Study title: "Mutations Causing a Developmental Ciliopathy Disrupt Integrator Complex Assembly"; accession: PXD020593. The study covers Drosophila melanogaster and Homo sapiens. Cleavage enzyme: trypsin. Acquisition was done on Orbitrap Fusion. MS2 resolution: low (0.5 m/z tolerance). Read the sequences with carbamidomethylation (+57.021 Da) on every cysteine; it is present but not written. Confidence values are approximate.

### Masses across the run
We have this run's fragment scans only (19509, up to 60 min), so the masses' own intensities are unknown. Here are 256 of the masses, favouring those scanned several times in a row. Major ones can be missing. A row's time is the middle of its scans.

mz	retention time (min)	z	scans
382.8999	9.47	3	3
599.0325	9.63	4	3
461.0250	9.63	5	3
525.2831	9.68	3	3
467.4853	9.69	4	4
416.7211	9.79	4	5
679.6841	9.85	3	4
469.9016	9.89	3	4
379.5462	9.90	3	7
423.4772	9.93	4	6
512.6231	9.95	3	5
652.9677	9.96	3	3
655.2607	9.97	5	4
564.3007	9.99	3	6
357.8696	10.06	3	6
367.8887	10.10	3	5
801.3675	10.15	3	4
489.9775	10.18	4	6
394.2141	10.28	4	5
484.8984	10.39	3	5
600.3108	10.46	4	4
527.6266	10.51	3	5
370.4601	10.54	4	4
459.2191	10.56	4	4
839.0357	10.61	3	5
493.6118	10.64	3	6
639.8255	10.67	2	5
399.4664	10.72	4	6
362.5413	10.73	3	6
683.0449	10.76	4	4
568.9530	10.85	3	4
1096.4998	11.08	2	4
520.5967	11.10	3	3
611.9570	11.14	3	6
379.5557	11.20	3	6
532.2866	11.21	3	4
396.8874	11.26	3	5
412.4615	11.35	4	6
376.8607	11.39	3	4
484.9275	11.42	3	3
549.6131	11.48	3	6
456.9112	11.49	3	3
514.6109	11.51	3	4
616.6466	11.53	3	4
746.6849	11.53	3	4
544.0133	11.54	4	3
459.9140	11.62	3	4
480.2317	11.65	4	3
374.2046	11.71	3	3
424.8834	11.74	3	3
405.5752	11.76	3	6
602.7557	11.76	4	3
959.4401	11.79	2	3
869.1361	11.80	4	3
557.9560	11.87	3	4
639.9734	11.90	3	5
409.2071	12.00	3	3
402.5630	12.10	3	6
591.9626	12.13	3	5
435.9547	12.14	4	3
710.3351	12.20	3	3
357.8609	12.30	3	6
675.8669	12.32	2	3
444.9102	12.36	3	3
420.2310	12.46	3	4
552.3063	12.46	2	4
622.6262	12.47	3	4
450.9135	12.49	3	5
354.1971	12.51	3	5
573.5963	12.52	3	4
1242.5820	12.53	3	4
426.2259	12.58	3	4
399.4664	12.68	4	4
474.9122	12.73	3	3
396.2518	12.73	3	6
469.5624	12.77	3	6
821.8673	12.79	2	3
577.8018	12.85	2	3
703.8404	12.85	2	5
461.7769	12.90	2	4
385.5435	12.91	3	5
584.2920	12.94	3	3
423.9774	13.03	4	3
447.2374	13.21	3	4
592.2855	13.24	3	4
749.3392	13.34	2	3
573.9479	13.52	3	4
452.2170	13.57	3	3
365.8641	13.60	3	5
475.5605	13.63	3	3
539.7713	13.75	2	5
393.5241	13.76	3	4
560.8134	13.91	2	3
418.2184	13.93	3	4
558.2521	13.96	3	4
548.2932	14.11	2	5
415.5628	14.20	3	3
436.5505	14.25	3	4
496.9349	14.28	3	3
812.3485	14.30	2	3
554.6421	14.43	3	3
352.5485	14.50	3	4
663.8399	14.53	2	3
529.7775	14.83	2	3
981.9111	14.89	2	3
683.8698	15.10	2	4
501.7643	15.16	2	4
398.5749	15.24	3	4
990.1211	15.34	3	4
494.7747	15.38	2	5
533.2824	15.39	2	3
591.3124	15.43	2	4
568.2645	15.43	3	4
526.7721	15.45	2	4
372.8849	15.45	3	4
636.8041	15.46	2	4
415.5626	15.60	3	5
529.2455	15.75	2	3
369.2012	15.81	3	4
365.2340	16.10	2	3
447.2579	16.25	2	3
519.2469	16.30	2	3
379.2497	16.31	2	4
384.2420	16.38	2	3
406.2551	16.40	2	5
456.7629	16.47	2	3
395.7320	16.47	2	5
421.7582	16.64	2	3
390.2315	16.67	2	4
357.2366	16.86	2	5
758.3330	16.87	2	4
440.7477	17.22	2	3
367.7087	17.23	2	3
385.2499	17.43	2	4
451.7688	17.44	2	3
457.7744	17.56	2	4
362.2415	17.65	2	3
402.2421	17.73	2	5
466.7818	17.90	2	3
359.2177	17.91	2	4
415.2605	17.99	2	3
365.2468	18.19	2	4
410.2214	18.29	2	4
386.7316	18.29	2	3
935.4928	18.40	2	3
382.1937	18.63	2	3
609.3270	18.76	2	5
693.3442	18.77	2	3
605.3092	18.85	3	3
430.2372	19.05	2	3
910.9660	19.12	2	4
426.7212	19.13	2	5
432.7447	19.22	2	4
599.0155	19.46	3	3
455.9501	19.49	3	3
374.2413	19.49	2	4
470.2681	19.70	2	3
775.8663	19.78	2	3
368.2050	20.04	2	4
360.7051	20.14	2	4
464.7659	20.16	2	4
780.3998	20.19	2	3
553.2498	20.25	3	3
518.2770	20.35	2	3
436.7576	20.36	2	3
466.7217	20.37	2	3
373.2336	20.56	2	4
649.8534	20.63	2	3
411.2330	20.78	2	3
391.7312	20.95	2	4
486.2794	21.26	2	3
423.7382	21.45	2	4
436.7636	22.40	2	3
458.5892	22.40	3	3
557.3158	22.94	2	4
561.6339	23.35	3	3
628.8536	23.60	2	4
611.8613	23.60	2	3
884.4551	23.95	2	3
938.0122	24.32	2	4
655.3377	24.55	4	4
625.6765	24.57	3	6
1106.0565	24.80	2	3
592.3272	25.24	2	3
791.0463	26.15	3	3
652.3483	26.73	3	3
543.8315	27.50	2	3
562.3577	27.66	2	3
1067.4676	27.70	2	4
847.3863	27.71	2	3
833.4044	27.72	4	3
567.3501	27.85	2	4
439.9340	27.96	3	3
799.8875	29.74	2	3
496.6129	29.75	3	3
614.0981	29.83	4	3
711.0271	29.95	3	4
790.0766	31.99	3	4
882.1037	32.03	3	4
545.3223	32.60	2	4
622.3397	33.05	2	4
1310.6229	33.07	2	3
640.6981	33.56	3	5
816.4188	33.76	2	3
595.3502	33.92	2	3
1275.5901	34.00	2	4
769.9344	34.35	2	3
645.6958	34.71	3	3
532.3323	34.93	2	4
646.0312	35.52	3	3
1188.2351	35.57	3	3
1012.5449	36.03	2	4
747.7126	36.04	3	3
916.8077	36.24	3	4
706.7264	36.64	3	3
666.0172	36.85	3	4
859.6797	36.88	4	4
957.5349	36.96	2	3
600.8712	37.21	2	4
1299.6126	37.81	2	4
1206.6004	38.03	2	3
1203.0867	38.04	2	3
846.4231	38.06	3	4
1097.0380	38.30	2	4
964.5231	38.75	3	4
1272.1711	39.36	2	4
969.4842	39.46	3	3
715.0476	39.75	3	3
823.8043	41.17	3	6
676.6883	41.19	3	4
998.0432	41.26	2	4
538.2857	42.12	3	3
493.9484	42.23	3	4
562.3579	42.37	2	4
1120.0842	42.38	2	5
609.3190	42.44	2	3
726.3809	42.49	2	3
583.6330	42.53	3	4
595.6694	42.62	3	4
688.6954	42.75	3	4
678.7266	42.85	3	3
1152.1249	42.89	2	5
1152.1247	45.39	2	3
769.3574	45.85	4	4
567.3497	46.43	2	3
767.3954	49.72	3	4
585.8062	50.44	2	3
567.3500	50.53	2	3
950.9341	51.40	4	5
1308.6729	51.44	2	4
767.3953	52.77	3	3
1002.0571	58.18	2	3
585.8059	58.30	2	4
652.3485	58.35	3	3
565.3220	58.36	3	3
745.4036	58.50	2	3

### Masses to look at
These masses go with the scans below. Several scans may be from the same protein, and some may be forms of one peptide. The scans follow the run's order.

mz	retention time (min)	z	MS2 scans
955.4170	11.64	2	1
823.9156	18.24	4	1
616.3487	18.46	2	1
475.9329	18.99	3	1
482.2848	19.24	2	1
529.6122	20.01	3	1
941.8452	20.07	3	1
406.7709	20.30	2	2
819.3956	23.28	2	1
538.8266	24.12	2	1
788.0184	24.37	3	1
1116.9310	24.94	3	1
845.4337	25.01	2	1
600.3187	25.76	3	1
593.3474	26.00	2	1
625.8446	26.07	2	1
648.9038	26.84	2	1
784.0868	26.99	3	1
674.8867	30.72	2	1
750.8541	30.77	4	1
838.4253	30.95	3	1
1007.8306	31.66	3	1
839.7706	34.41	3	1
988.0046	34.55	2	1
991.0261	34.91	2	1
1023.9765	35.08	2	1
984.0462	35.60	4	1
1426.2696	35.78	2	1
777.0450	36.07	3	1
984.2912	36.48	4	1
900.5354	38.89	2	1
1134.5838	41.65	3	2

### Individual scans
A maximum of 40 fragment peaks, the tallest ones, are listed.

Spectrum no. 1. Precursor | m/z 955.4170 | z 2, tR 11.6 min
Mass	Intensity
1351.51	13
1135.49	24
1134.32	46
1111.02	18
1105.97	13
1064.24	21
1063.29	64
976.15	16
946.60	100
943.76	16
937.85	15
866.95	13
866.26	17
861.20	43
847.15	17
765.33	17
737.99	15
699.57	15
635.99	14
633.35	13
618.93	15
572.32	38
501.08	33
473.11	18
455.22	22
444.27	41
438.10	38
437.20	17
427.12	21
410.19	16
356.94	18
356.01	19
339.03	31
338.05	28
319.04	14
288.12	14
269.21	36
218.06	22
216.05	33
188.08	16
Peptide matches:
1. QSASVSSEASDSSDAGPEAK: 0.99
Source protein: Protein lin-54 homolog (mip120, A1Z9E2, Drosophila melanogaster)
Assignments: a2 at 188.08, b2 at 216.05, y2 at 218.06, b4-H2O at 356.01, y4-NH3 at 427.12, y4 at 444.27, b5-H2O at 455.22, b5 at 473.11, y5 at 501.08, y6 at 572.32, b9 at 847.15, y9 at 861.20, precursor-H2O++ at 946.60, y10 at 976.15, y11 at 1063.29, y11 M+1 at 1064.24, y12 at 1134.32, y12 M+1 at 1135.49

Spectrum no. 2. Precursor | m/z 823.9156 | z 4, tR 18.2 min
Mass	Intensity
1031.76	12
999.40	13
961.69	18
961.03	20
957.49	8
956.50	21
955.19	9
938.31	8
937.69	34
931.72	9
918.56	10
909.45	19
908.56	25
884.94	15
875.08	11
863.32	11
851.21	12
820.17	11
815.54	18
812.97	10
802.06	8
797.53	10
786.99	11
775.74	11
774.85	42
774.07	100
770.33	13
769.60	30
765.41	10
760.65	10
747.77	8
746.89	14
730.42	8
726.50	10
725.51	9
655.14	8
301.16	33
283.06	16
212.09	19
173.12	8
Peptide matches:
1. LSPNASATSSTTHTTGGQTPSTSSGLHAIQLPGK: 0.90
Source protein: Protein lin-54 homolog (mip120, A1Z9E2, Drosophila melanogaster)
Assignments: a2 at 173.12, y3 at 301.16, y13++ or y6 at 655.14, y7 at 726.50, y15++ at 746.89, y16++ at 797.53, y26+++ at 851.21, y8 at 863.32, y27+++ at 884.94, y28+++ at 908.56, y19++ at 918.56, y29+++ at 937.69, b11-H2O or y31+++ at 999.40, y32+++ at 1031.76

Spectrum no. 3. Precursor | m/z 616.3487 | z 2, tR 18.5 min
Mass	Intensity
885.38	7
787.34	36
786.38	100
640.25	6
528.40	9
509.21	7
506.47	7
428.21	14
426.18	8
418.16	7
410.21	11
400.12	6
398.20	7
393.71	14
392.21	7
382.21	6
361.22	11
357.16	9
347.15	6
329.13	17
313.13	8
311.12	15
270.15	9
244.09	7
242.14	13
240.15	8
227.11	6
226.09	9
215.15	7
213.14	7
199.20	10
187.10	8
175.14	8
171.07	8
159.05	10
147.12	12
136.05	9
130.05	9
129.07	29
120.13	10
Peptide matches:
1. ASTSVPGSAITLK: 0.90
Source protein: Protein lin-54 homolog (mip120, A1Z9E2, Drosophila melanogaster)
Assignments: y1-H2O at 129.07, y1 at 147.12, b2 at 159.05, b3-H2O or y2-H2O at 242.14, b4-H2O at 329.13, b4 at 347.15, y3 at 361.22, y8++ at 393.71, a5 at 418.16, b5-H2O at 428.21, y5-NH3 or y11-H2O++ at 528.40, y8 at 786.38, y8 M+1 at 787.34, y9 at 885.38

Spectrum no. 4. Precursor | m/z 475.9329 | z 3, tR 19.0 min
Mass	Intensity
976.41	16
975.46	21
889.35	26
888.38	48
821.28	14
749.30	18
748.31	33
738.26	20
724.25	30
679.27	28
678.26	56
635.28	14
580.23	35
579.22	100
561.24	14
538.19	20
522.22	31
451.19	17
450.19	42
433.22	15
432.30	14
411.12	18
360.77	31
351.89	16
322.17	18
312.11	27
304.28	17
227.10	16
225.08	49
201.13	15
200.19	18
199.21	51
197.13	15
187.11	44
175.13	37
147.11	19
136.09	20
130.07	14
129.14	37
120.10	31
Peptide matches:
1. LISHSPLVEQFR: 0.99
Source protein: Mediator of RNA polymerase II transcription subunit 24 (MED24, Q9VSF2, Drosophila melanogaster)
Assignments: immonium F at 120.10, y1 at 175.13, a2 at 199.21, b2 at 227.10, y2 at 322.17, b4-H2O or y3-NH3 at 433.22, y3 at 450.19, b5 at 538.19, y4-H2O at 561.24, y4 at 579.22, y4 M+1 at 580.23, b6 at 635.28, y5 at 678.26, y5 M+1 at 679.27, b7 at 748.31, b7 M+1 at 749.30, y7 at 888.38, y7 M+1 at 889.35, y8 at 975.46

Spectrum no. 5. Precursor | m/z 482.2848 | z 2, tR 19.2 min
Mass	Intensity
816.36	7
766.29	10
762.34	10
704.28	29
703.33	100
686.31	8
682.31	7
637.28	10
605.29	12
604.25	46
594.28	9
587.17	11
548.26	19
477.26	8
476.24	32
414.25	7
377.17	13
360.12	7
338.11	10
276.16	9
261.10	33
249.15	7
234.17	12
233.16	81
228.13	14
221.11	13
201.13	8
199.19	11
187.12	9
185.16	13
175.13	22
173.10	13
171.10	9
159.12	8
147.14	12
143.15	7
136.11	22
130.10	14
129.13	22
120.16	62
Peptide matches:
1. FIVQVTTR: 0.99
Source protein: Cleavage and polyadenylation specificity factor subunit 1 (Cpsf160, Q9V726, Drosophila melanogaster)
Assignments: y1 at 175.13, a2 at 233.16, b2 at 261.10, y2 at 276.16, y3 at 377.17, y4 at 476.24, y4 M+1 at 477.26, b5 or y5-NH3 at 587.17, y5 at 604.25, y5 M+1 at 605.29, y6-NH3 at 686.31, y6 at 703.33, y6 M+1 at 704.28, y7 at 816.36

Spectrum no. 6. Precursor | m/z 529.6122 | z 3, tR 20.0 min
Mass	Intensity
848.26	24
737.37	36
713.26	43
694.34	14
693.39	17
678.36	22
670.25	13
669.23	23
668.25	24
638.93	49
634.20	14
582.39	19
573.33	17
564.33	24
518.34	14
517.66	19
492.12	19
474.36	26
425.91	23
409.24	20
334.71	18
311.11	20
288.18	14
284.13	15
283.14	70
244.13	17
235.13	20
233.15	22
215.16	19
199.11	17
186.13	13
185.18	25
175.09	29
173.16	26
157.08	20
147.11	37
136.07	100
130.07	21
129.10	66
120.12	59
Peptide matches:
1. YFIESPHPEVLQK: 0.99
Source protein: General transcription and DNA repair factor IIH helicase/translocase subunit XPB (hay, Q02870, Drosophila melanogaster)
Assignments: immonium F at 120.12, y1-H2O at 129.10, immonium Y at 136.07, y1 at 147.11, y4++ at 244.13, a2 at 283.14, b2 at 311.11, y7++ at 425.91, y8++ at 474.36, y9++ at 517.66, y10++ at 582.39, y11++ at 638.93, y6 at 713.26, b6 at 737.37

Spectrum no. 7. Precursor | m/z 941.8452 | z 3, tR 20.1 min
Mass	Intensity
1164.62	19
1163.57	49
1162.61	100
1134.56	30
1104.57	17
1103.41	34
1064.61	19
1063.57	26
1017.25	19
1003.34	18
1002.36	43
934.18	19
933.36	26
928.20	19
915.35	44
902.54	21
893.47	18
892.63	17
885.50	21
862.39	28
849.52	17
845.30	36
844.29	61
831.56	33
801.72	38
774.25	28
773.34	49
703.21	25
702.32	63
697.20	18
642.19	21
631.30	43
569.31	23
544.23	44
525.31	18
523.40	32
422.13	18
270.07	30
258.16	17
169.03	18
Peptide matches:
1. ITVVRPPAATGVPATSTTTSAAAASPAAASK: 0.90
Source protein: Protein lin-54 homolog (mip120, A1Z9E2, Drosophila melanogaster)
Assignments: y6 at 544.23, b5 at 569.31, y7 at 631.30, y16++ at 697.20, y8 at 702.32, y8 M+1 at 703.21, y9 at 773.34, y9 M+1 at 774.25, y19++ at 831.56, y10 at 844.29, y10 M+1 at 845.30, b19-H2O++ at 902.54, y11 at 915.35, y12 at 1002.36, y12 M+1 at 1003.34, b22-H2O++ at 1017.25, b11 at 1063.57, b11 M+1 at 1064.61, y13 at 1103.41, y13 M+1 at 1104.57, b12 at 1162.61, b12 M+1 at 1163.57

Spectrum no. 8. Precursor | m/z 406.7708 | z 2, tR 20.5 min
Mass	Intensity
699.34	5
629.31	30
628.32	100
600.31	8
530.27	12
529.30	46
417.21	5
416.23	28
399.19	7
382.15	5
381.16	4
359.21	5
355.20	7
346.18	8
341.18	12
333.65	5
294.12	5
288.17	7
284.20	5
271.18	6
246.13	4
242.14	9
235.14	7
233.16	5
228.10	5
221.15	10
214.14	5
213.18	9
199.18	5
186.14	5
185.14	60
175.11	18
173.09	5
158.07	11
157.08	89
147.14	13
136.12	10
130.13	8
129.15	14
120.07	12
Peptide matches:
1. AIVIQLR: 0.85
Source protein: FI09619p (Mad1, Q7KND8, Drosophila melanogaster)
Assignments: a2 at 157.08, y1 at 175.11, b2 at 185.14, y2-NH3 at 271.18, b3 at 284.20, y2 at 288.17, y3-NH3 at 399.19, y3 at 416.23, y3 M+1 at 417.21, y4 at 529.30, y4 M+1 at 530.27, y5 at 628.32, y5 M+1 at 629.31

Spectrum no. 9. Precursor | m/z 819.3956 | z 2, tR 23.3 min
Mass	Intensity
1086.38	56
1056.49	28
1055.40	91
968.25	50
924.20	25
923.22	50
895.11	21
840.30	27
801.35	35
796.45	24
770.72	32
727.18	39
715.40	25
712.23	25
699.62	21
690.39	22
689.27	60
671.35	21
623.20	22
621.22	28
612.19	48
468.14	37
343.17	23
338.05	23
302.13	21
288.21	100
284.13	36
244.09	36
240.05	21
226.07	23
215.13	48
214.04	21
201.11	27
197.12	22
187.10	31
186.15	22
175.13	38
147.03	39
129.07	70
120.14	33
Peptide matches:
1. TLSLHYFEEDDIR: 0.99
Source protein: Cleavage and polyadenylation specificity factor subunit 1 (Cpsf160, Q9V726, Drosophila melanogaster)
Assignments: immonium F at 120.14, y1 at 175.13, a2 at 187.10, b2-H2O at 197.12, b2 at 215.13, b3-H2O at 284.13, y2 at 288.21, b3 at 302.13, y9++ at 612.19, y11++ at 712.23, b6 at 715.40, y7 at 923.22, y7 M+1 at 924.20, y8 at 1086.38

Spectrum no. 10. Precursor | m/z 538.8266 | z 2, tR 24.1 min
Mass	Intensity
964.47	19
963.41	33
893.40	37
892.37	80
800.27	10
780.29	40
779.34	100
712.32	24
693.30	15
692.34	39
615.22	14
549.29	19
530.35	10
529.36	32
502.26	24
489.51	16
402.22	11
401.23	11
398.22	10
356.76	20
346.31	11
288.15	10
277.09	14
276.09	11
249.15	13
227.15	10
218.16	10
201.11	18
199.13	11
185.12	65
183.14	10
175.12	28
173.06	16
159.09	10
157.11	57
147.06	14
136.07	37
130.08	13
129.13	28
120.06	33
Peptide matches:
1. LALSYQIIR: 0.99
Source protein: Mediator of RNA polymerase II transcription subunit 24 (MED24, Q9VSF2, Drosophila melanogaster)
Assignments: immonium Y at 136.07, a2 at 157.11, y1 at 175.12, b2 at 185.12, y2 at 288.15, y3 at 401.23, y4 at 529.36, y4 M+1 at 530.35, y5 at 692.34, y5 M+1 at 693.30, y6 at 779.34, y6 M+1 at 780.29, y7 at 892.37, y7 M+1 at 893.40, y8 at 963.41, y8 M+1 at 964.47

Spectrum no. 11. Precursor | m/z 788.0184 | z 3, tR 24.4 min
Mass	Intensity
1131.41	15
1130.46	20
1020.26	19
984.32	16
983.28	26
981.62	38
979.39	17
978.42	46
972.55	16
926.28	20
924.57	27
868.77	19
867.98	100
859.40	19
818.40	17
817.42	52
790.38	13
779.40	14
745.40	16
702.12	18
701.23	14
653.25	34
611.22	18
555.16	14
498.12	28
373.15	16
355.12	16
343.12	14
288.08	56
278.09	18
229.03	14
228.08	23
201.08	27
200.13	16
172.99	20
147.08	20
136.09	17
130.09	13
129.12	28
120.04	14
Peptide matches:
1. GDDINLTGSSNSAFGHSFGGYMK: 0.99
Source protein: Cleavage and polyadenylation specificity factor subunit 1 (Cpsf160, Q9V726, Drosophila melanogaster)
Assignments: immonium F at 120.04, y1-H2O at 129.12, immonium Y at 136.09, y1 at 147.08, b2 at 172.99, y2 at 278.09, b3 at 288.08, a4 at 373.15, y4 at 498.12, y5 at 555.16, b6-NH3 at 611.22, y6 or y13++ at 702.12, y14++ at 745.40, y16++ at 817.42, y17++ at 867.98, y18++ at 924.57, y8 at 926.28, y19-H2O++ at 972.55, y19++ at 981.62, y9 at 983.28, y9 M+1 at 984.32, y10 at 1130.46, y10 M+1 at 1131.41

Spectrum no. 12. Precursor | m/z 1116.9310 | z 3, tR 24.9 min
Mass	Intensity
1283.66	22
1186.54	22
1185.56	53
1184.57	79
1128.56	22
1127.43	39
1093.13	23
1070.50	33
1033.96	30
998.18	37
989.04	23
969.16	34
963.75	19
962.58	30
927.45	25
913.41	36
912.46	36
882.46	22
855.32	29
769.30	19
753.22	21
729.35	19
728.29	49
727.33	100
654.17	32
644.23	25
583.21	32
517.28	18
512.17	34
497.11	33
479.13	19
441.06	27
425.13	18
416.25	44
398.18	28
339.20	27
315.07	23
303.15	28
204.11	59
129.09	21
Peptide matches:
1. NSLTVETSNKPIQPGGSAAAAAVGGGTGGAPLTLVGK: 0.90
Source protein: Tumor-supressor protein (l(3)mbt, O76931, Drosophila melanogaster)
Assignments: y1-H2O at 129.09, y2 at 204.11, y3 at 303.15, b3 at 315.07, y4-H2O or b4-H2O at 398.18, y4 at 416.25, b5-H2O at 497.11, y5 at 517.28, b6 at 644.23, y7 at 727.33, y7 M+1 at 728.29, y9 at 855.32, b18-H2O++ at 882.46, y10 at 912.46, b19++ at 927.45, b20++ at 962.58, y24++ at 969.16, b21-H2O++ at 989.04, b21++ at 998.18, b22++ at 1033.96, y12 at 1070.50, y13 at 1127.43, y13 M+1 at 1128.56, y14 at 1184.57, y14 M+1 at 1185.56, y15 at 1283.66

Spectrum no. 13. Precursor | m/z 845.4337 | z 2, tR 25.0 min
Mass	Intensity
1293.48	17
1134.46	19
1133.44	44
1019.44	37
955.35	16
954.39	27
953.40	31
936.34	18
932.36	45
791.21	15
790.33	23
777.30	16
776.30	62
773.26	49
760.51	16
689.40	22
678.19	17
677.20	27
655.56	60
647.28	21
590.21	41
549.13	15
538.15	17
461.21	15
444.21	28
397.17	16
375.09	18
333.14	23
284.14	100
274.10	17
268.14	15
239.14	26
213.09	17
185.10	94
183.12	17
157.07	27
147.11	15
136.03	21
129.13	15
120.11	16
Peptide matches:
1. ALVLCNSGVSVEQWK: 0.99
Source protein: General transcription and DNA repair factor IIH helicase/translocase subunit XPB (hay, Q02870, Drosophila melanogaster)
Assignments: y1 at 147.11, a2 at 157.07, b2 at 185.10, b3 at 284.14, y2 at 333.14, b4 at 397.17, y3-NH3 at 444.21, y3 at 461.21, y4 at 590.21, y11++ at 647.28, y5 at 689.40, y6 at 776.30, y6 M+1 at 777.30, y8 at 932.36, y9 at 1019.44, y10 at 1133.44, y10 M+1 at 1134.46, y11 at 1293.48

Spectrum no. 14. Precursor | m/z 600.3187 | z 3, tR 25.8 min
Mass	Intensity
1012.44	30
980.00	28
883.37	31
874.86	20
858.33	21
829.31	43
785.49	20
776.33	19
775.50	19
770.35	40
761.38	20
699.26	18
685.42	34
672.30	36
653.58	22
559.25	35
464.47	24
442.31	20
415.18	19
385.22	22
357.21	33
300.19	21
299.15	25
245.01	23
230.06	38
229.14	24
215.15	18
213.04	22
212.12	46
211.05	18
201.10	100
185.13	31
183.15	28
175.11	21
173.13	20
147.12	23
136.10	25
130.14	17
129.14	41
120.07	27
Peptide matches:
1. DNSLDEIELADVKPIK: 0.99
Source protein: Cleavage and polyadenylation specificity factor subunit 1 (Cpsf160, Q9V726, Drosophila melanogaster)
Assignments: y1-H2O at 129.14, y1 at 147.12, b2 at 230.06, b3-H2O at 299.15, y3 at 357.21, y8++ at 442.31, y12++ at 685.42, y6 at 699.26, b14-H2O++ at 761.38, y7 or b14++ at 770.35, y14-H2O++ at 776.33, y14++ at 785.49, y8 at 883.37, y9 at 1012.44

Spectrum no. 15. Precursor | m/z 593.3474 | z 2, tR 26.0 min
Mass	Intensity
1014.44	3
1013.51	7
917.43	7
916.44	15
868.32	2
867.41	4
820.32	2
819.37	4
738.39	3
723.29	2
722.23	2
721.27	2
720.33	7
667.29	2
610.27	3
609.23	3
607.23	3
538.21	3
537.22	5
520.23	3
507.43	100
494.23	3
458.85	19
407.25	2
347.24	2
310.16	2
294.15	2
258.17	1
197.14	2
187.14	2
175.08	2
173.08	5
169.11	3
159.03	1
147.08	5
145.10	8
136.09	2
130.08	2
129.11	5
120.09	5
Peptide matches:
1. TAPPVLIFAEK: 0.99
Source protein: ATP-dependent RNA helicase abstrakt (abs, Q9V3C0, Drosophila melanogaster)
Assignments: immonium F at 120.09, y1-H2O at 129.11, a2 at 145.10, y1 at 147.08, b2 at 173.08, y8++ at 458.85, y4 at 494.23, y9++ at 507.43, y5 at 607.23, y6 at 720.33, y6 M+1 at 721.27, y7 at 819.37, y7 M+1 at 820.32, y8 at 916.44, y8 M+1 at 917.43, y9 at 1013.51, y9 M+1 at 1014.44

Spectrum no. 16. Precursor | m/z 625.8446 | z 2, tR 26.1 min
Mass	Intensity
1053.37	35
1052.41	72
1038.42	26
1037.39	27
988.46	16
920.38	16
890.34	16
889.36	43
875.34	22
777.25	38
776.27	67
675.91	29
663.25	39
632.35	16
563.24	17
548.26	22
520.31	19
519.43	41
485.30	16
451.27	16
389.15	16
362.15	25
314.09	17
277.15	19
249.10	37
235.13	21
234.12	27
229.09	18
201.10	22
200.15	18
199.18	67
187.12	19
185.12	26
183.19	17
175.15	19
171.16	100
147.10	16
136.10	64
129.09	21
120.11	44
Peptide matches:
1. VVYLLDCLQK: 0.99
Source protein: ATP-dependent RNA helicase abstrakt (abs, Q9V3C0, Drosophila melanogaster)
Assignments: y1-H2O at 129.09, immonium Y at 136.10, y1 at 147.10, a2 at 171.16, b2 at 199.18, b3 at 362.15, y4 at 548.26, y5 at 663.25, y6 at 776.27, y6 M+1 at 777.25, y7 at 889.36, y7 M+1 at 890.34, y8 at 1052.41, y8 M+1 at 1053.37

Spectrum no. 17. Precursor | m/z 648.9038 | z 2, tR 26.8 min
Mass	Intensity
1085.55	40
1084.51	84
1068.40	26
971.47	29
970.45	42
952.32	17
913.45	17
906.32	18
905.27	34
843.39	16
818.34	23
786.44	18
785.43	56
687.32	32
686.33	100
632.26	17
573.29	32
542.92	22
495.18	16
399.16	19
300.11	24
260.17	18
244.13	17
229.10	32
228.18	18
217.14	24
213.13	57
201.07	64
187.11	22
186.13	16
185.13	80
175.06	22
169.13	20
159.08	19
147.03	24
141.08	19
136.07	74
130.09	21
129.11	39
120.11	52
Peptide matches:
1. VLNGQVITLALR: 0.99
Source protein: Cleavage and polyadenylation specificity factor subunit 1 (Cpsf160, Q9V726, Drosophila melanogaster)
Assignments: y1 at 175.06, a2 at 185.13, b2 at 213.13, b5-NH3 at 495.18, y10++ at 542.92, y5 at 573.29, y6 at 686.33, y6 M+1 at 687.32, y7 at 785.43, y7 M+1 at 786.44, y8 at 913.45, y9 at 970.45, y9 M+1 at 971.47, y10 at 1084.51, y10 M+1 at 1085.55

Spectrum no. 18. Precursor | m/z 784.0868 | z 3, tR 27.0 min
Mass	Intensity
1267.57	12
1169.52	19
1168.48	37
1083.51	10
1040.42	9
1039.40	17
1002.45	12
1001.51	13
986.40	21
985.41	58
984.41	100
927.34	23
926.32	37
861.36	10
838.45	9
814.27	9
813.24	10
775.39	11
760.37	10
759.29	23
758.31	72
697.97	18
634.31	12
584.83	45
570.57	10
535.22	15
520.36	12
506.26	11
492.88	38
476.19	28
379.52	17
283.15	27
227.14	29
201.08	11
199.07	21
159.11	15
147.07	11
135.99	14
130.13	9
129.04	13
Peptide matches:
1. GNIHIYDIIEVVPEPGKPMTK: 0.99
Source protein: Cleavage and polyadenylation specificity factor subunit 1 (Cpsf160, Q9V726, Drosophila melanogaster)
Assignments: y1-H2O at 129.04, immonium Y at 135.99, y1 at 147.07, y7++ at 379.52, y4 at 476.19, y9++ at 492.88, b9++ at 520.36, b5 at 535.22, b10++ at 584.83, b11++ at 634.31, y7 at 758.31, y7 M+1 at 759.29, b7 at 813.24, b8 at 926.32, b8 M+1 at 927.34, y9 at 984.41, y9 M+1 at 985.41, b9 at 1039.40, b9 M+1 at 1040.42, y10 at 1083.51, b10 at 1168.48, b10 M+1 at 1169.52, b11 at 1267.57

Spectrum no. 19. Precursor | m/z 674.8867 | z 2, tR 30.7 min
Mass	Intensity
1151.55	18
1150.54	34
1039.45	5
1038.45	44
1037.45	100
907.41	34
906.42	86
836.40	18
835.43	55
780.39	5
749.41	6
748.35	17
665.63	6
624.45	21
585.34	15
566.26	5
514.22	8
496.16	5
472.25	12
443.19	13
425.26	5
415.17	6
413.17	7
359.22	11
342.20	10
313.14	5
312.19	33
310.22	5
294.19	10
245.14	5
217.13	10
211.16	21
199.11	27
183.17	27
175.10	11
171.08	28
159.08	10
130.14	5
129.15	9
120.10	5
Peptide matches:
1. TPIMASYLIALR: 0.99
Source protein: Cleavage and polyadenylation specificity factor subunit 1 (Cpsf160, Q9V726, Drosophila melanogaster)
Assignments: a2 at 171.08, y1 at 175.10, b2 at 199.11, b3-H2O at 294.19, b3 at 312.19, y3-NH3 at 342.20, y3 at 359.22, a4 at 415.17, b4-H2O at 425.26, b4 at 443.19, y4 at 472.25, b5-H2O at 496.16, b5 at 514.22, y5 at 585.34, y11++ at 624.45, y6 at 748.35, y6 M+1 at 749.41, y7 at 835.43, y7 M+1 at 836.40, y8 at 906.42, y8 M+1 at 907.41, y9 at 1037.45, y9 M+1 at 1038.45, y10 at 1150.54, y10 M+1 at 1151.55

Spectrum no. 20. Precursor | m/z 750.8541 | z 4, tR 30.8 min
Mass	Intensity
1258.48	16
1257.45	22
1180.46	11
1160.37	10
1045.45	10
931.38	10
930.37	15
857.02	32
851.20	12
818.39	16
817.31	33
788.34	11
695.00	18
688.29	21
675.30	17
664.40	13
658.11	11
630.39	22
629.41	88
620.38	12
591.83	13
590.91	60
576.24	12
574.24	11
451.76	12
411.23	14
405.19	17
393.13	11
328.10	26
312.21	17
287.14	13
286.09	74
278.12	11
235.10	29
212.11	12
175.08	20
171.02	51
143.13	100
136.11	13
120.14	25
Peptide matches:
1. GLDFPNVQHVINYDMPDDIENYVHR: 0.99
Source protein: ATP-dependent RNA helicase abstrakt (abs, Q9V3C0, Drosophila melanogaster)
Assignments: immonium F at 120.14, immonium Y at 136.11, a2 at 143.13, b2 at 171.02, y1 at 175.08, b3 at 286.09, y2 at 312.21, y3-H2O at 393.13, a4 at 405.19, y3 at 411.23, y4 at 574.24, y10++ at 629.41, y5 at 688.29, y11++ at 695.00, y6 at 817.31, y6 M+1 at 818.39, y21+++ at 857.02, y7 at 930.37, y7 M+1 at 931.38, y8 at 1045.45, y9 at 1160.37, y10 at 1257.45, y10 M+1 at 1258.48

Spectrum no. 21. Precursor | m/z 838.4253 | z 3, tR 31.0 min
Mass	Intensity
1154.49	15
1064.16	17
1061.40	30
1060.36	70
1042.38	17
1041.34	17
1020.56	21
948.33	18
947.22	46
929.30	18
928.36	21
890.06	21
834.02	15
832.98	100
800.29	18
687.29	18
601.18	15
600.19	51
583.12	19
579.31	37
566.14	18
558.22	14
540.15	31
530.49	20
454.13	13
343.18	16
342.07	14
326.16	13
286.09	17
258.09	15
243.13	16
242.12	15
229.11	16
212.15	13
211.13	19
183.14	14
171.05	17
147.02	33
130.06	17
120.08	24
Peptide matches:
1. VADTSFDLPEANVLIQISSHGGSR: 0.99
Source protein: General transcription and DNA repair factor IIH helicase/translocase subunit XPB (hay, Q02870, Drosophila melanogaster)
Assignments: immonium F at 120.08, b2 at 171.05, a3 at 258.09, b3 at 286.09, y6-NH3 at 583.12, y6 at 600.19, y6 M+1 at 601.18, y7 at 687.29, y8 at 800.29, y16++ at 832.98, y9 at 928.36, y18++ at 947.22, y19++ at 1020.56, y10 at 1041.34, b20-H2O++ at 1060.36, y20++ at 1064.16, y11 at 1154.49

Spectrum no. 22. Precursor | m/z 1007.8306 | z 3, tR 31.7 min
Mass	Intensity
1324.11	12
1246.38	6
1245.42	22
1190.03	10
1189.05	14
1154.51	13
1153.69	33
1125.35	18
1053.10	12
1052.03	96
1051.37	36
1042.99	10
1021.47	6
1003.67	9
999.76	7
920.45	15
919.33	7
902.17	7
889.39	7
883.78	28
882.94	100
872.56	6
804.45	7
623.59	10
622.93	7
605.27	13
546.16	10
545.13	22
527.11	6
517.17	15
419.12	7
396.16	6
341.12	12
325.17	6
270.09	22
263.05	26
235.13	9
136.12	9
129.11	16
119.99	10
Peptide matches:
1. FDIPGDAGFPLNAVYAKPQTAQDADLMR: 0.90
Source protein: Actin-related protein 2/3 complex subunit 3 (Arpc3A, Q9VF28, Drosophila melanogaster)
Assignments: immonium F at 119.99, immonium Y at 136.12, a2 at 235.13, b2 at 263.05, y3 at 419.12, y4-NH3 at 517.17, y5 at 605.27, b12++ at 622.93, y11++ at 623.59, y14++ at 804.45, y25+++ at 882.94, y8 at 919.33, b9 at 920.45, y19++ at 1051.37, y20++ at 1125.35, y21++ at 1153.69, y22++ at 1189.05, y11 at 1245.42, y11 M+1 at 1246.38, y25++ at 1324.11

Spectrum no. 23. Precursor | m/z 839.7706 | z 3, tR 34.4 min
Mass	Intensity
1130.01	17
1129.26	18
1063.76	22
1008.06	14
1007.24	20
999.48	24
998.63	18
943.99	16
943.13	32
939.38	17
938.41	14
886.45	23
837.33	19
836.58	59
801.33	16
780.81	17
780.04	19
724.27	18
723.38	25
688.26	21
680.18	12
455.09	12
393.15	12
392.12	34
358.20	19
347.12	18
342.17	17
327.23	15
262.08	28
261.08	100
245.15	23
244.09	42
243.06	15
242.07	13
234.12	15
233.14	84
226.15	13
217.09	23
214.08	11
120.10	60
Peptide matches:
1. FLMLQNVLLSYQEHLCGLNPK: 0.99
Source protein: Cleavage and polyadenylation specificity factor subunit 1 (Cpsf160, Q9V726, Drosophila melanogaster)
Assignments: immonium F at 120.10, y2-H2O at 226.15, a2 at 233.14, b2-H2O at 243.06, y2 at 244.09, b2 at 261.08, y3 at 358.20, b3 at 392.12, b3 M+1 at 393.15, y11++ at 680.18, y6 at 688.26, y12++ at 723.38, y13++ at 780.04, y7 at 801.33, y14++ at 836.58, y15++ at 886.45, y8 at 938.41, y16++ at 943.13, y17++ at 1007.24, y18++ at 1063.76, y19++ at 1129.26

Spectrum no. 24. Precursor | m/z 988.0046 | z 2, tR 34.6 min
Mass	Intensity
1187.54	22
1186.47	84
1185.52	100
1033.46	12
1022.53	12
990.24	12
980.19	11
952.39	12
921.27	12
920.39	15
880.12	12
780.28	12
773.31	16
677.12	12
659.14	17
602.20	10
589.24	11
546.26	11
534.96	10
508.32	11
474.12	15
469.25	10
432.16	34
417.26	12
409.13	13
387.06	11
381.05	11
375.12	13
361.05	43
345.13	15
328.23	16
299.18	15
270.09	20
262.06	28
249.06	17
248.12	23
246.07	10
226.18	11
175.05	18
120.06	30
Peptide matches:
1. SCLAMGGLPVSEALDVISR: 0.99
Source protein: ATP-dependent RNA helicase abstrakt (abs, Q9V3C0, Drosophila melanogaster)
Assignments: y1 at 175.05, b2 at 248.12, y2 at 262.06, b3 at 361.05, y3 at 375.12, b4 at 432.16, y4 at 474.12, y5 at 589.24, b6-H2O at 602.20, b7-H2O at 659.14, b7 at 677.12, y7 at 773.31, y11 at 1185.52, y11 M+1 at 1186.47

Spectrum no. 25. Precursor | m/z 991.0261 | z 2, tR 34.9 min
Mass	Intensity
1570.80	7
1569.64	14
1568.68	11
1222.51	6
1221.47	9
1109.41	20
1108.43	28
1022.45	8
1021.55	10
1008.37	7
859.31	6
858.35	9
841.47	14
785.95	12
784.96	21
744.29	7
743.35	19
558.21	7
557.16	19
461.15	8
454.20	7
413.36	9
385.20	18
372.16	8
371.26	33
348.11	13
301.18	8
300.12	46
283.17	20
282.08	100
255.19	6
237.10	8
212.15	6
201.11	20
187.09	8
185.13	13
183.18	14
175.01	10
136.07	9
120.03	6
Peptide matches:
1. ISVLPSYLSYDSVWPVR: 0.99
Source protein: Cleavage and polyadenylation specificity factor subunit 1 (Cpsf160, Q9V726, Drosophila melanogaster)
Assignments: immonium Y at 136.07, y1 at 175.01, b2-H2O at 183.18, b2 at 201.11, b3-H2O at 282.08, b3 at 300.12, y3 at 371.26, y3 M+1 at 372.16, a4 at 385.20, b4 at 413.36, y4 at 557.16, y4 M+1 at 558.21, y6 at 743.35, y6 M+1 at 744.29, y13++ at 784.96, y14++ at 841.47, y7 at 858.35, y7 M+1 at 859.31, y8 at 1021.55, y8 M+1 at 1022.45, y9 at 1108.43, y9 M+1 at 1109.41, y10 at 1221.47, y10 M+1 at 1222.51, y13 at 1568.68

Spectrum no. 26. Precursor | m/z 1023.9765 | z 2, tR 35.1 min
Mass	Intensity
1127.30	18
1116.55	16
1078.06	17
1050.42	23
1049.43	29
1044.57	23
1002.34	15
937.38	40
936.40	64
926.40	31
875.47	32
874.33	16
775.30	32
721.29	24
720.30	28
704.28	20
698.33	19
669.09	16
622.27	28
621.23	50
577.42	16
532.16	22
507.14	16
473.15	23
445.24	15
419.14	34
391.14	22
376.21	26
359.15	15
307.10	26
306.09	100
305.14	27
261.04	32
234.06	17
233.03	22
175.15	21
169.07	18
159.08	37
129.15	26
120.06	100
Peptide matches:
1. SAFIWDDYISEVGGMAASK: 0.99
Source protein: Tumor-supressor protein (l(3)mbt, O76931, Drosophila melanogaster)
Assignments: immonium F at 120.06, y1-H2O at 129.15, immonium W at 159.08, y2 at 234.06, y3 at 305.14, b3 at 306.09, y4-NH3 at 359.15, y4 at 376.21, a4 at 391.14, b4 at 419.14, y5 at 507.14, y7 at 621.23, b6 or y8 at 720.30, y10 at 936.40, y10 M+1 at 937.38, y11 at 1049.43, y11 M+1 at 1050.42

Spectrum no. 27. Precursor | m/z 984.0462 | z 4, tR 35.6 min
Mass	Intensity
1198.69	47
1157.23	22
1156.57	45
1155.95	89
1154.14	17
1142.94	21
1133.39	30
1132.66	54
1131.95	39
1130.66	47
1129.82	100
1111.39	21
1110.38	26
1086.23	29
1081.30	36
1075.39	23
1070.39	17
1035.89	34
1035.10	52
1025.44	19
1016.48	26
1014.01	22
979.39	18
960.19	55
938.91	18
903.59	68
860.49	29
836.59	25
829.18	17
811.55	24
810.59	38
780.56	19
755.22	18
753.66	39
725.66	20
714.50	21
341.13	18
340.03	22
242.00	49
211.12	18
Peptide matches:
1. AGIVQACMPQHANSPLPLELSVIGLGLNGERPLLLVR: 0.90
Source protein: Cleavage and polyadenylation specificity factor subunit 1 (Cpsf160, Q9V726, Drosophila melanogaster)
Assignments: b3 at 242.00, y13++ at 725.66, y21+++ at 753.66, y15++ at 810.59, y17++ at 903.59, y18++ or y27+++ at 960.19, y29+++ at 1035.10, b31+++ at 1075.39, y20++ at 1081.30, y21++ at 1129.82, y31+++ at 1131.95, y32+++ at 1155.95, y33+++ at 1198.69

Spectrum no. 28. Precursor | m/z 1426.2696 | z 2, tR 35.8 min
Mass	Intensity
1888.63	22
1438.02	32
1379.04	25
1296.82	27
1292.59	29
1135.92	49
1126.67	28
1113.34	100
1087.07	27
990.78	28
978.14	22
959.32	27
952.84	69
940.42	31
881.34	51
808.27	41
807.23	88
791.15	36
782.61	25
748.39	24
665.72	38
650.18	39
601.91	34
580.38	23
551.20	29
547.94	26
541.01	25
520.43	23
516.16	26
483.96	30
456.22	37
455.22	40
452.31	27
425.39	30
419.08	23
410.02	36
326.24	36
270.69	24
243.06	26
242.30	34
Peptide matches:
1. LIQNVPIDVGSPVVQVSIADPYVCLR: 0.60
Source protein: Cleavage and polyadenylation specificity factor subunit 1 (Cpsf160, Q9V726, Drosophila melanogaster), if the peptide is right
Assignments: b4-NH3 at 452.31, b5-NH3 at 551.20, y6 at 807.23, y6 M+1 at 808.27, y11 at 1292.59

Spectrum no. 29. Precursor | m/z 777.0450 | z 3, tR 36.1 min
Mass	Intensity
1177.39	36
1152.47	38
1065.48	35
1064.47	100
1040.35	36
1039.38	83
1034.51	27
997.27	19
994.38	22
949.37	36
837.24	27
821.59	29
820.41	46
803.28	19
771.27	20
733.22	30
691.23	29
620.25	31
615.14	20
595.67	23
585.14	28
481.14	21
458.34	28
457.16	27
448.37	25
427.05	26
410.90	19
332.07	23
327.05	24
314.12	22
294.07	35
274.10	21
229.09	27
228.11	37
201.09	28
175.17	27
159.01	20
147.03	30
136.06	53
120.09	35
Peptide matches:
1. GPAPSANIESDIIDESLYYFK: 0.99
Source protein: Actin-related protein 2/3 complex subunit 3 (Arpc3A, Q9VF28, Drosophila melanogaster)
Assignments: immonium F at 120.09, immonium Y at 136.06, y1 at 147.03, y2 at 294.07, y6++ at 410.90, y3 at 457.16, b6 at 481.14, y4 at 620.25, b8-NH3 or b14++ at 691.23, y5 at 733.22, precursor-H2O+++ at 771.27, y6-NH3 at 803.28, y6 at 820.41, y6 M+1 at 821.59, b9 at 837.24, y7 at 949.37, b11 at 1039.38, b11 M+1 at 1040.35, y8 at 1064.47, y8 M+1 at 1065.48, b12 at 1152.47, y9 at 1177.39

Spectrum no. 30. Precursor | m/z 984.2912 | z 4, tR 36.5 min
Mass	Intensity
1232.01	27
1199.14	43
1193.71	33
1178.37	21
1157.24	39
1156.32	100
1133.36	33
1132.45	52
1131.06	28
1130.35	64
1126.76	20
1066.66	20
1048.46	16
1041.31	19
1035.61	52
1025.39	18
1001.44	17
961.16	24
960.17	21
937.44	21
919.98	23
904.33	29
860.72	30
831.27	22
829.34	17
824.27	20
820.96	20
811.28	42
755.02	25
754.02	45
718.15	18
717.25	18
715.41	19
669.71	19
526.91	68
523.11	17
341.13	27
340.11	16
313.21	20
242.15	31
Relative to scan 27, the neutral mass is about 0.98 Da heavier. The peaks in common include that scan's b3, y21+++ and y32+++.
Peptide matches:
1. AGIVQACMPQHANSPLPLELSVIGLGLN[Deamidated]GERPLLLVR: 0.85
Source protein: Cleavage and polyadenylation specificity factor subunit 1 (Cpsf160, Q9V726, Drosophila melanogaster)
Assignments: b3 at 242.15, a4 at 313.21, b4 at 341.13, b6-NH3 at 523.11, y9++ at 526.91, y12++ at 669.71, y21+++ at 754.02, y15++ at 811.28, b8 at 831.27, y16++ at 860.72, y17++ at 904.33, y19++ at 1025.39, y29+++ or y9-NH3 at 1035.61, y21++ at 1130.35, y31+++ at 1132.45, y32+++ at 1156.32, b11 at 1193.71, y34+++ at 1232.01

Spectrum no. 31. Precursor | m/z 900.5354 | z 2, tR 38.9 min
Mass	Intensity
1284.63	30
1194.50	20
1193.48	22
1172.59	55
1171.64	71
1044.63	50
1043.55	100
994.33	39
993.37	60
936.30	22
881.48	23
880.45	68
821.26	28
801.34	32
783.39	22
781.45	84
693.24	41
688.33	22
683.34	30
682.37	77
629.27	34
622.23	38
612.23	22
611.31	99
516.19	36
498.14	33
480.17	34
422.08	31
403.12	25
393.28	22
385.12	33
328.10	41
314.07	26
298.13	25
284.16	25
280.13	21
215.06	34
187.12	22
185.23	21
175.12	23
Peptide matches:
1. TTEALLQYVVAPLILR: 0.99
Source protein: Mediator of RNA polymerase II transcription subunit 24 (MED24, Q9VSF2, Drosophila melanogaster)
Assignments: y1 or a2 at 175.12, b3-H2O at 314.07, b4-H2O at 385.12, b4 at 403.12, b5-H2O at 498.14, b5 at 516.19, y5 at 611.31, y5 M+1 at 612.23, b6 at 629.27, y6 at 682.37, y6 M+1 at 683.34, y7 at 781.45, y8 at 880.45, y8 M+1 at 881.48, y9 at 1043.55, y9 M+1 at 1044.63, y10 at 1171.64, y10 M+1 at 1172.59, y11 at 1284.63

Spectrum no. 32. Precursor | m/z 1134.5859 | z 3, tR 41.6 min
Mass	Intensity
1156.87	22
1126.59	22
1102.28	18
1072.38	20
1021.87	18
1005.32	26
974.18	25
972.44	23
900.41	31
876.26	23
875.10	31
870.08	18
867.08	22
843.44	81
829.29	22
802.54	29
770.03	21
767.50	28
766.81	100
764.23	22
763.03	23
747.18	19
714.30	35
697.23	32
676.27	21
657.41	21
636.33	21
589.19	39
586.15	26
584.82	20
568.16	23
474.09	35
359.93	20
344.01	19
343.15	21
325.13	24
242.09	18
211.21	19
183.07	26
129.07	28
Peptide matches:
1. ETELLKPLNMIQQFLAPLTSEELSSQENAK: 0.90
Source protein: Mediator of RNA polymerase II transcription subunit 24 (MED24, Q9VSF2, Drosophila melanogaster)
Assignments: b3 at 359.93, b5-H2O at 568.16, b5 at 586.15, y5 at 589.19, y6 at 676.27, b6-NH3 at 697.23, b6 at 714.30, y14++ at 766.81, b13++ at 770.03, y15++ at 802.54, b14++ at 843.44, y8 at 876.26, b15++ at 900.41, y9 at 1005.32

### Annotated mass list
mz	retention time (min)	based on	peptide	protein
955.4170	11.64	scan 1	QSASVSSEASDSSDAGPEAK	mip120
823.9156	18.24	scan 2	LSPNASATSSTTHTTGGQTPSTSSGLHAIQLPGK	mip120
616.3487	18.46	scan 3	ASTSVPGSAITLK	mip120
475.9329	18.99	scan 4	LISHSPLVEQFR	MED24
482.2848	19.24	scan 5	FIVQVTTR	Cpsf160
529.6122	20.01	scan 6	YFIESPHPEVLQK	hay
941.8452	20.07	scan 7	ITVVRPPAATGVPATSTTTSAAAASPAAASK	mip120
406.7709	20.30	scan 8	AIVIQLR	Mad1
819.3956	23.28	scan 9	TLSLHYFEEDDIR	Cpsf160
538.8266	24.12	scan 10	LALSYQIIR	MED24
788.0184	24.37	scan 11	GDDINLTGSSNSAFGHSFGGYMK	Cpsf160
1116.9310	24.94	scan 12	NSLTVETSNKPIQPGGSAAAAAVGGGTGGAPLTLVGK	l(3)mbt
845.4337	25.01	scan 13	ALVLCNSGVSVEQWK	hay
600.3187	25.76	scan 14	DNSLDEIELADVKPIK	Cpsf160
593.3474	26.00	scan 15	TAPPVLIFAEK	abs
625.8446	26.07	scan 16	VVYLLDCLQK	abs
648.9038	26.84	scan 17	VLNGQVITLALR	Cpsf160
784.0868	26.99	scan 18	GNIHIYDIIEVVPEPGKPMTK	Cpsf160
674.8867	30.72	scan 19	TPIMASYLIALR	Cpsf160
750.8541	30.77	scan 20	GLDFPNVQHVINYDMPDDIENYVHR	abs
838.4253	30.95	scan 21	VADTSFDLPEANVLIQISSHGGSR	hay
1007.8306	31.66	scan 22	FDIPGDAGFPLNAVYAKPQTAQDADLMR	Arpc3A
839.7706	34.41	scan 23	FLMLQNVLLSYQEHLCGLNPK	Cpsf160
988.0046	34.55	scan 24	SCLAMGGLPVSEALDVISR	abs
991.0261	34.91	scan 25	ISVLPSYLSYDSVWPVR	Cpsf160
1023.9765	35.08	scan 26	SAFIWDDYISEVGGMAASK	l(3)mbt
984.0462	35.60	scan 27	AGIVQACMPQHANSPLPLELSVIGLGLNGERPLLLVR	Cpsf160
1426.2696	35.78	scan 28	LIQNVPIDVGSPVVQVSIADPYVCLR (uncertain)	Cpsf160, if the peptide is right
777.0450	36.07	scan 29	GPAPSANIESDIIDESLYYFK	Arpc3A
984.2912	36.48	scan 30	AGIVQACMPQHANSPLPLELSVIGLGLN[Deamidated]GERPLLLVR	Cpsf160
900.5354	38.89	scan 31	TTEALLQYVVAPLILR	MED24
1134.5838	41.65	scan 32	ETELLKPLNMIQQFLAPLTSEELSSQENAK	MED24

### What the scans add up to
- Scans 1, 2, 3 and 7: 4 peptides of Protein lin-54 homolog (mip120, A1Z9E2, Drosophila melanogaster). These scans cover residues 216-228, 363-396, 429-459 and 534-553 of its 950 residues.
- Scans 4, 10, 31 and 32: 4 peptides of Mediator of RNA polymerase II transcription subunit 24 (MED24, Q9VSF2, Drosophila melanogaster). These scans cover residues 634-663, 666-674, 690-701 and 768-783 of its 993 residues.
- Scans 5, 9, 11, 14, 17, 18, 19, 23, 25, 27 and 30: 10 peptides of Cleavage and polyadenylation specificity factor subunit 1 (Cpsf160, Q9V726, Drosophila melanogaster). These scans cover residues 119-131, 169-184, 194-205, 625-632, 668-679, 717-739, 846-882, 1011-1027, 1150-1170 and 1371-1391 of its 1455 residues. Scan 28 may belong here too.
- Scans 6, 13 and 21: 3 peptides of General transcription and DNA repair factor IIH helicase/translocase subunit XPB (hay, Q02870, Drosophila melanogaster). These scans cover residues 185-197, 377-391 and 626-649 of its 798 residues.
- Scans 12 and 26: 2 peptides of Tumor-supressor protein (l(3)mbt, O76931, Drosophila melanogaster). These scans cover residues 165-201 and 1033-1051 of its 1477 residues.
- Scans 15, 16, 20 and 24: 4 peptides of ATP-dependent RNA helicase abstrakt (abs, Q9V3C0, Drosophila melanogaster). These scans cover residues 290-308, 417-437 and 491-515 of its 619 residues.
- Scans 22 and 29: 2 peptides of Actin-related protein 2/3 complex subunit 3 (Arpc3A, Q9VF28, Drosophila melanogaster). These scans cover residues 29-49 and 102-129 of its 177 residues.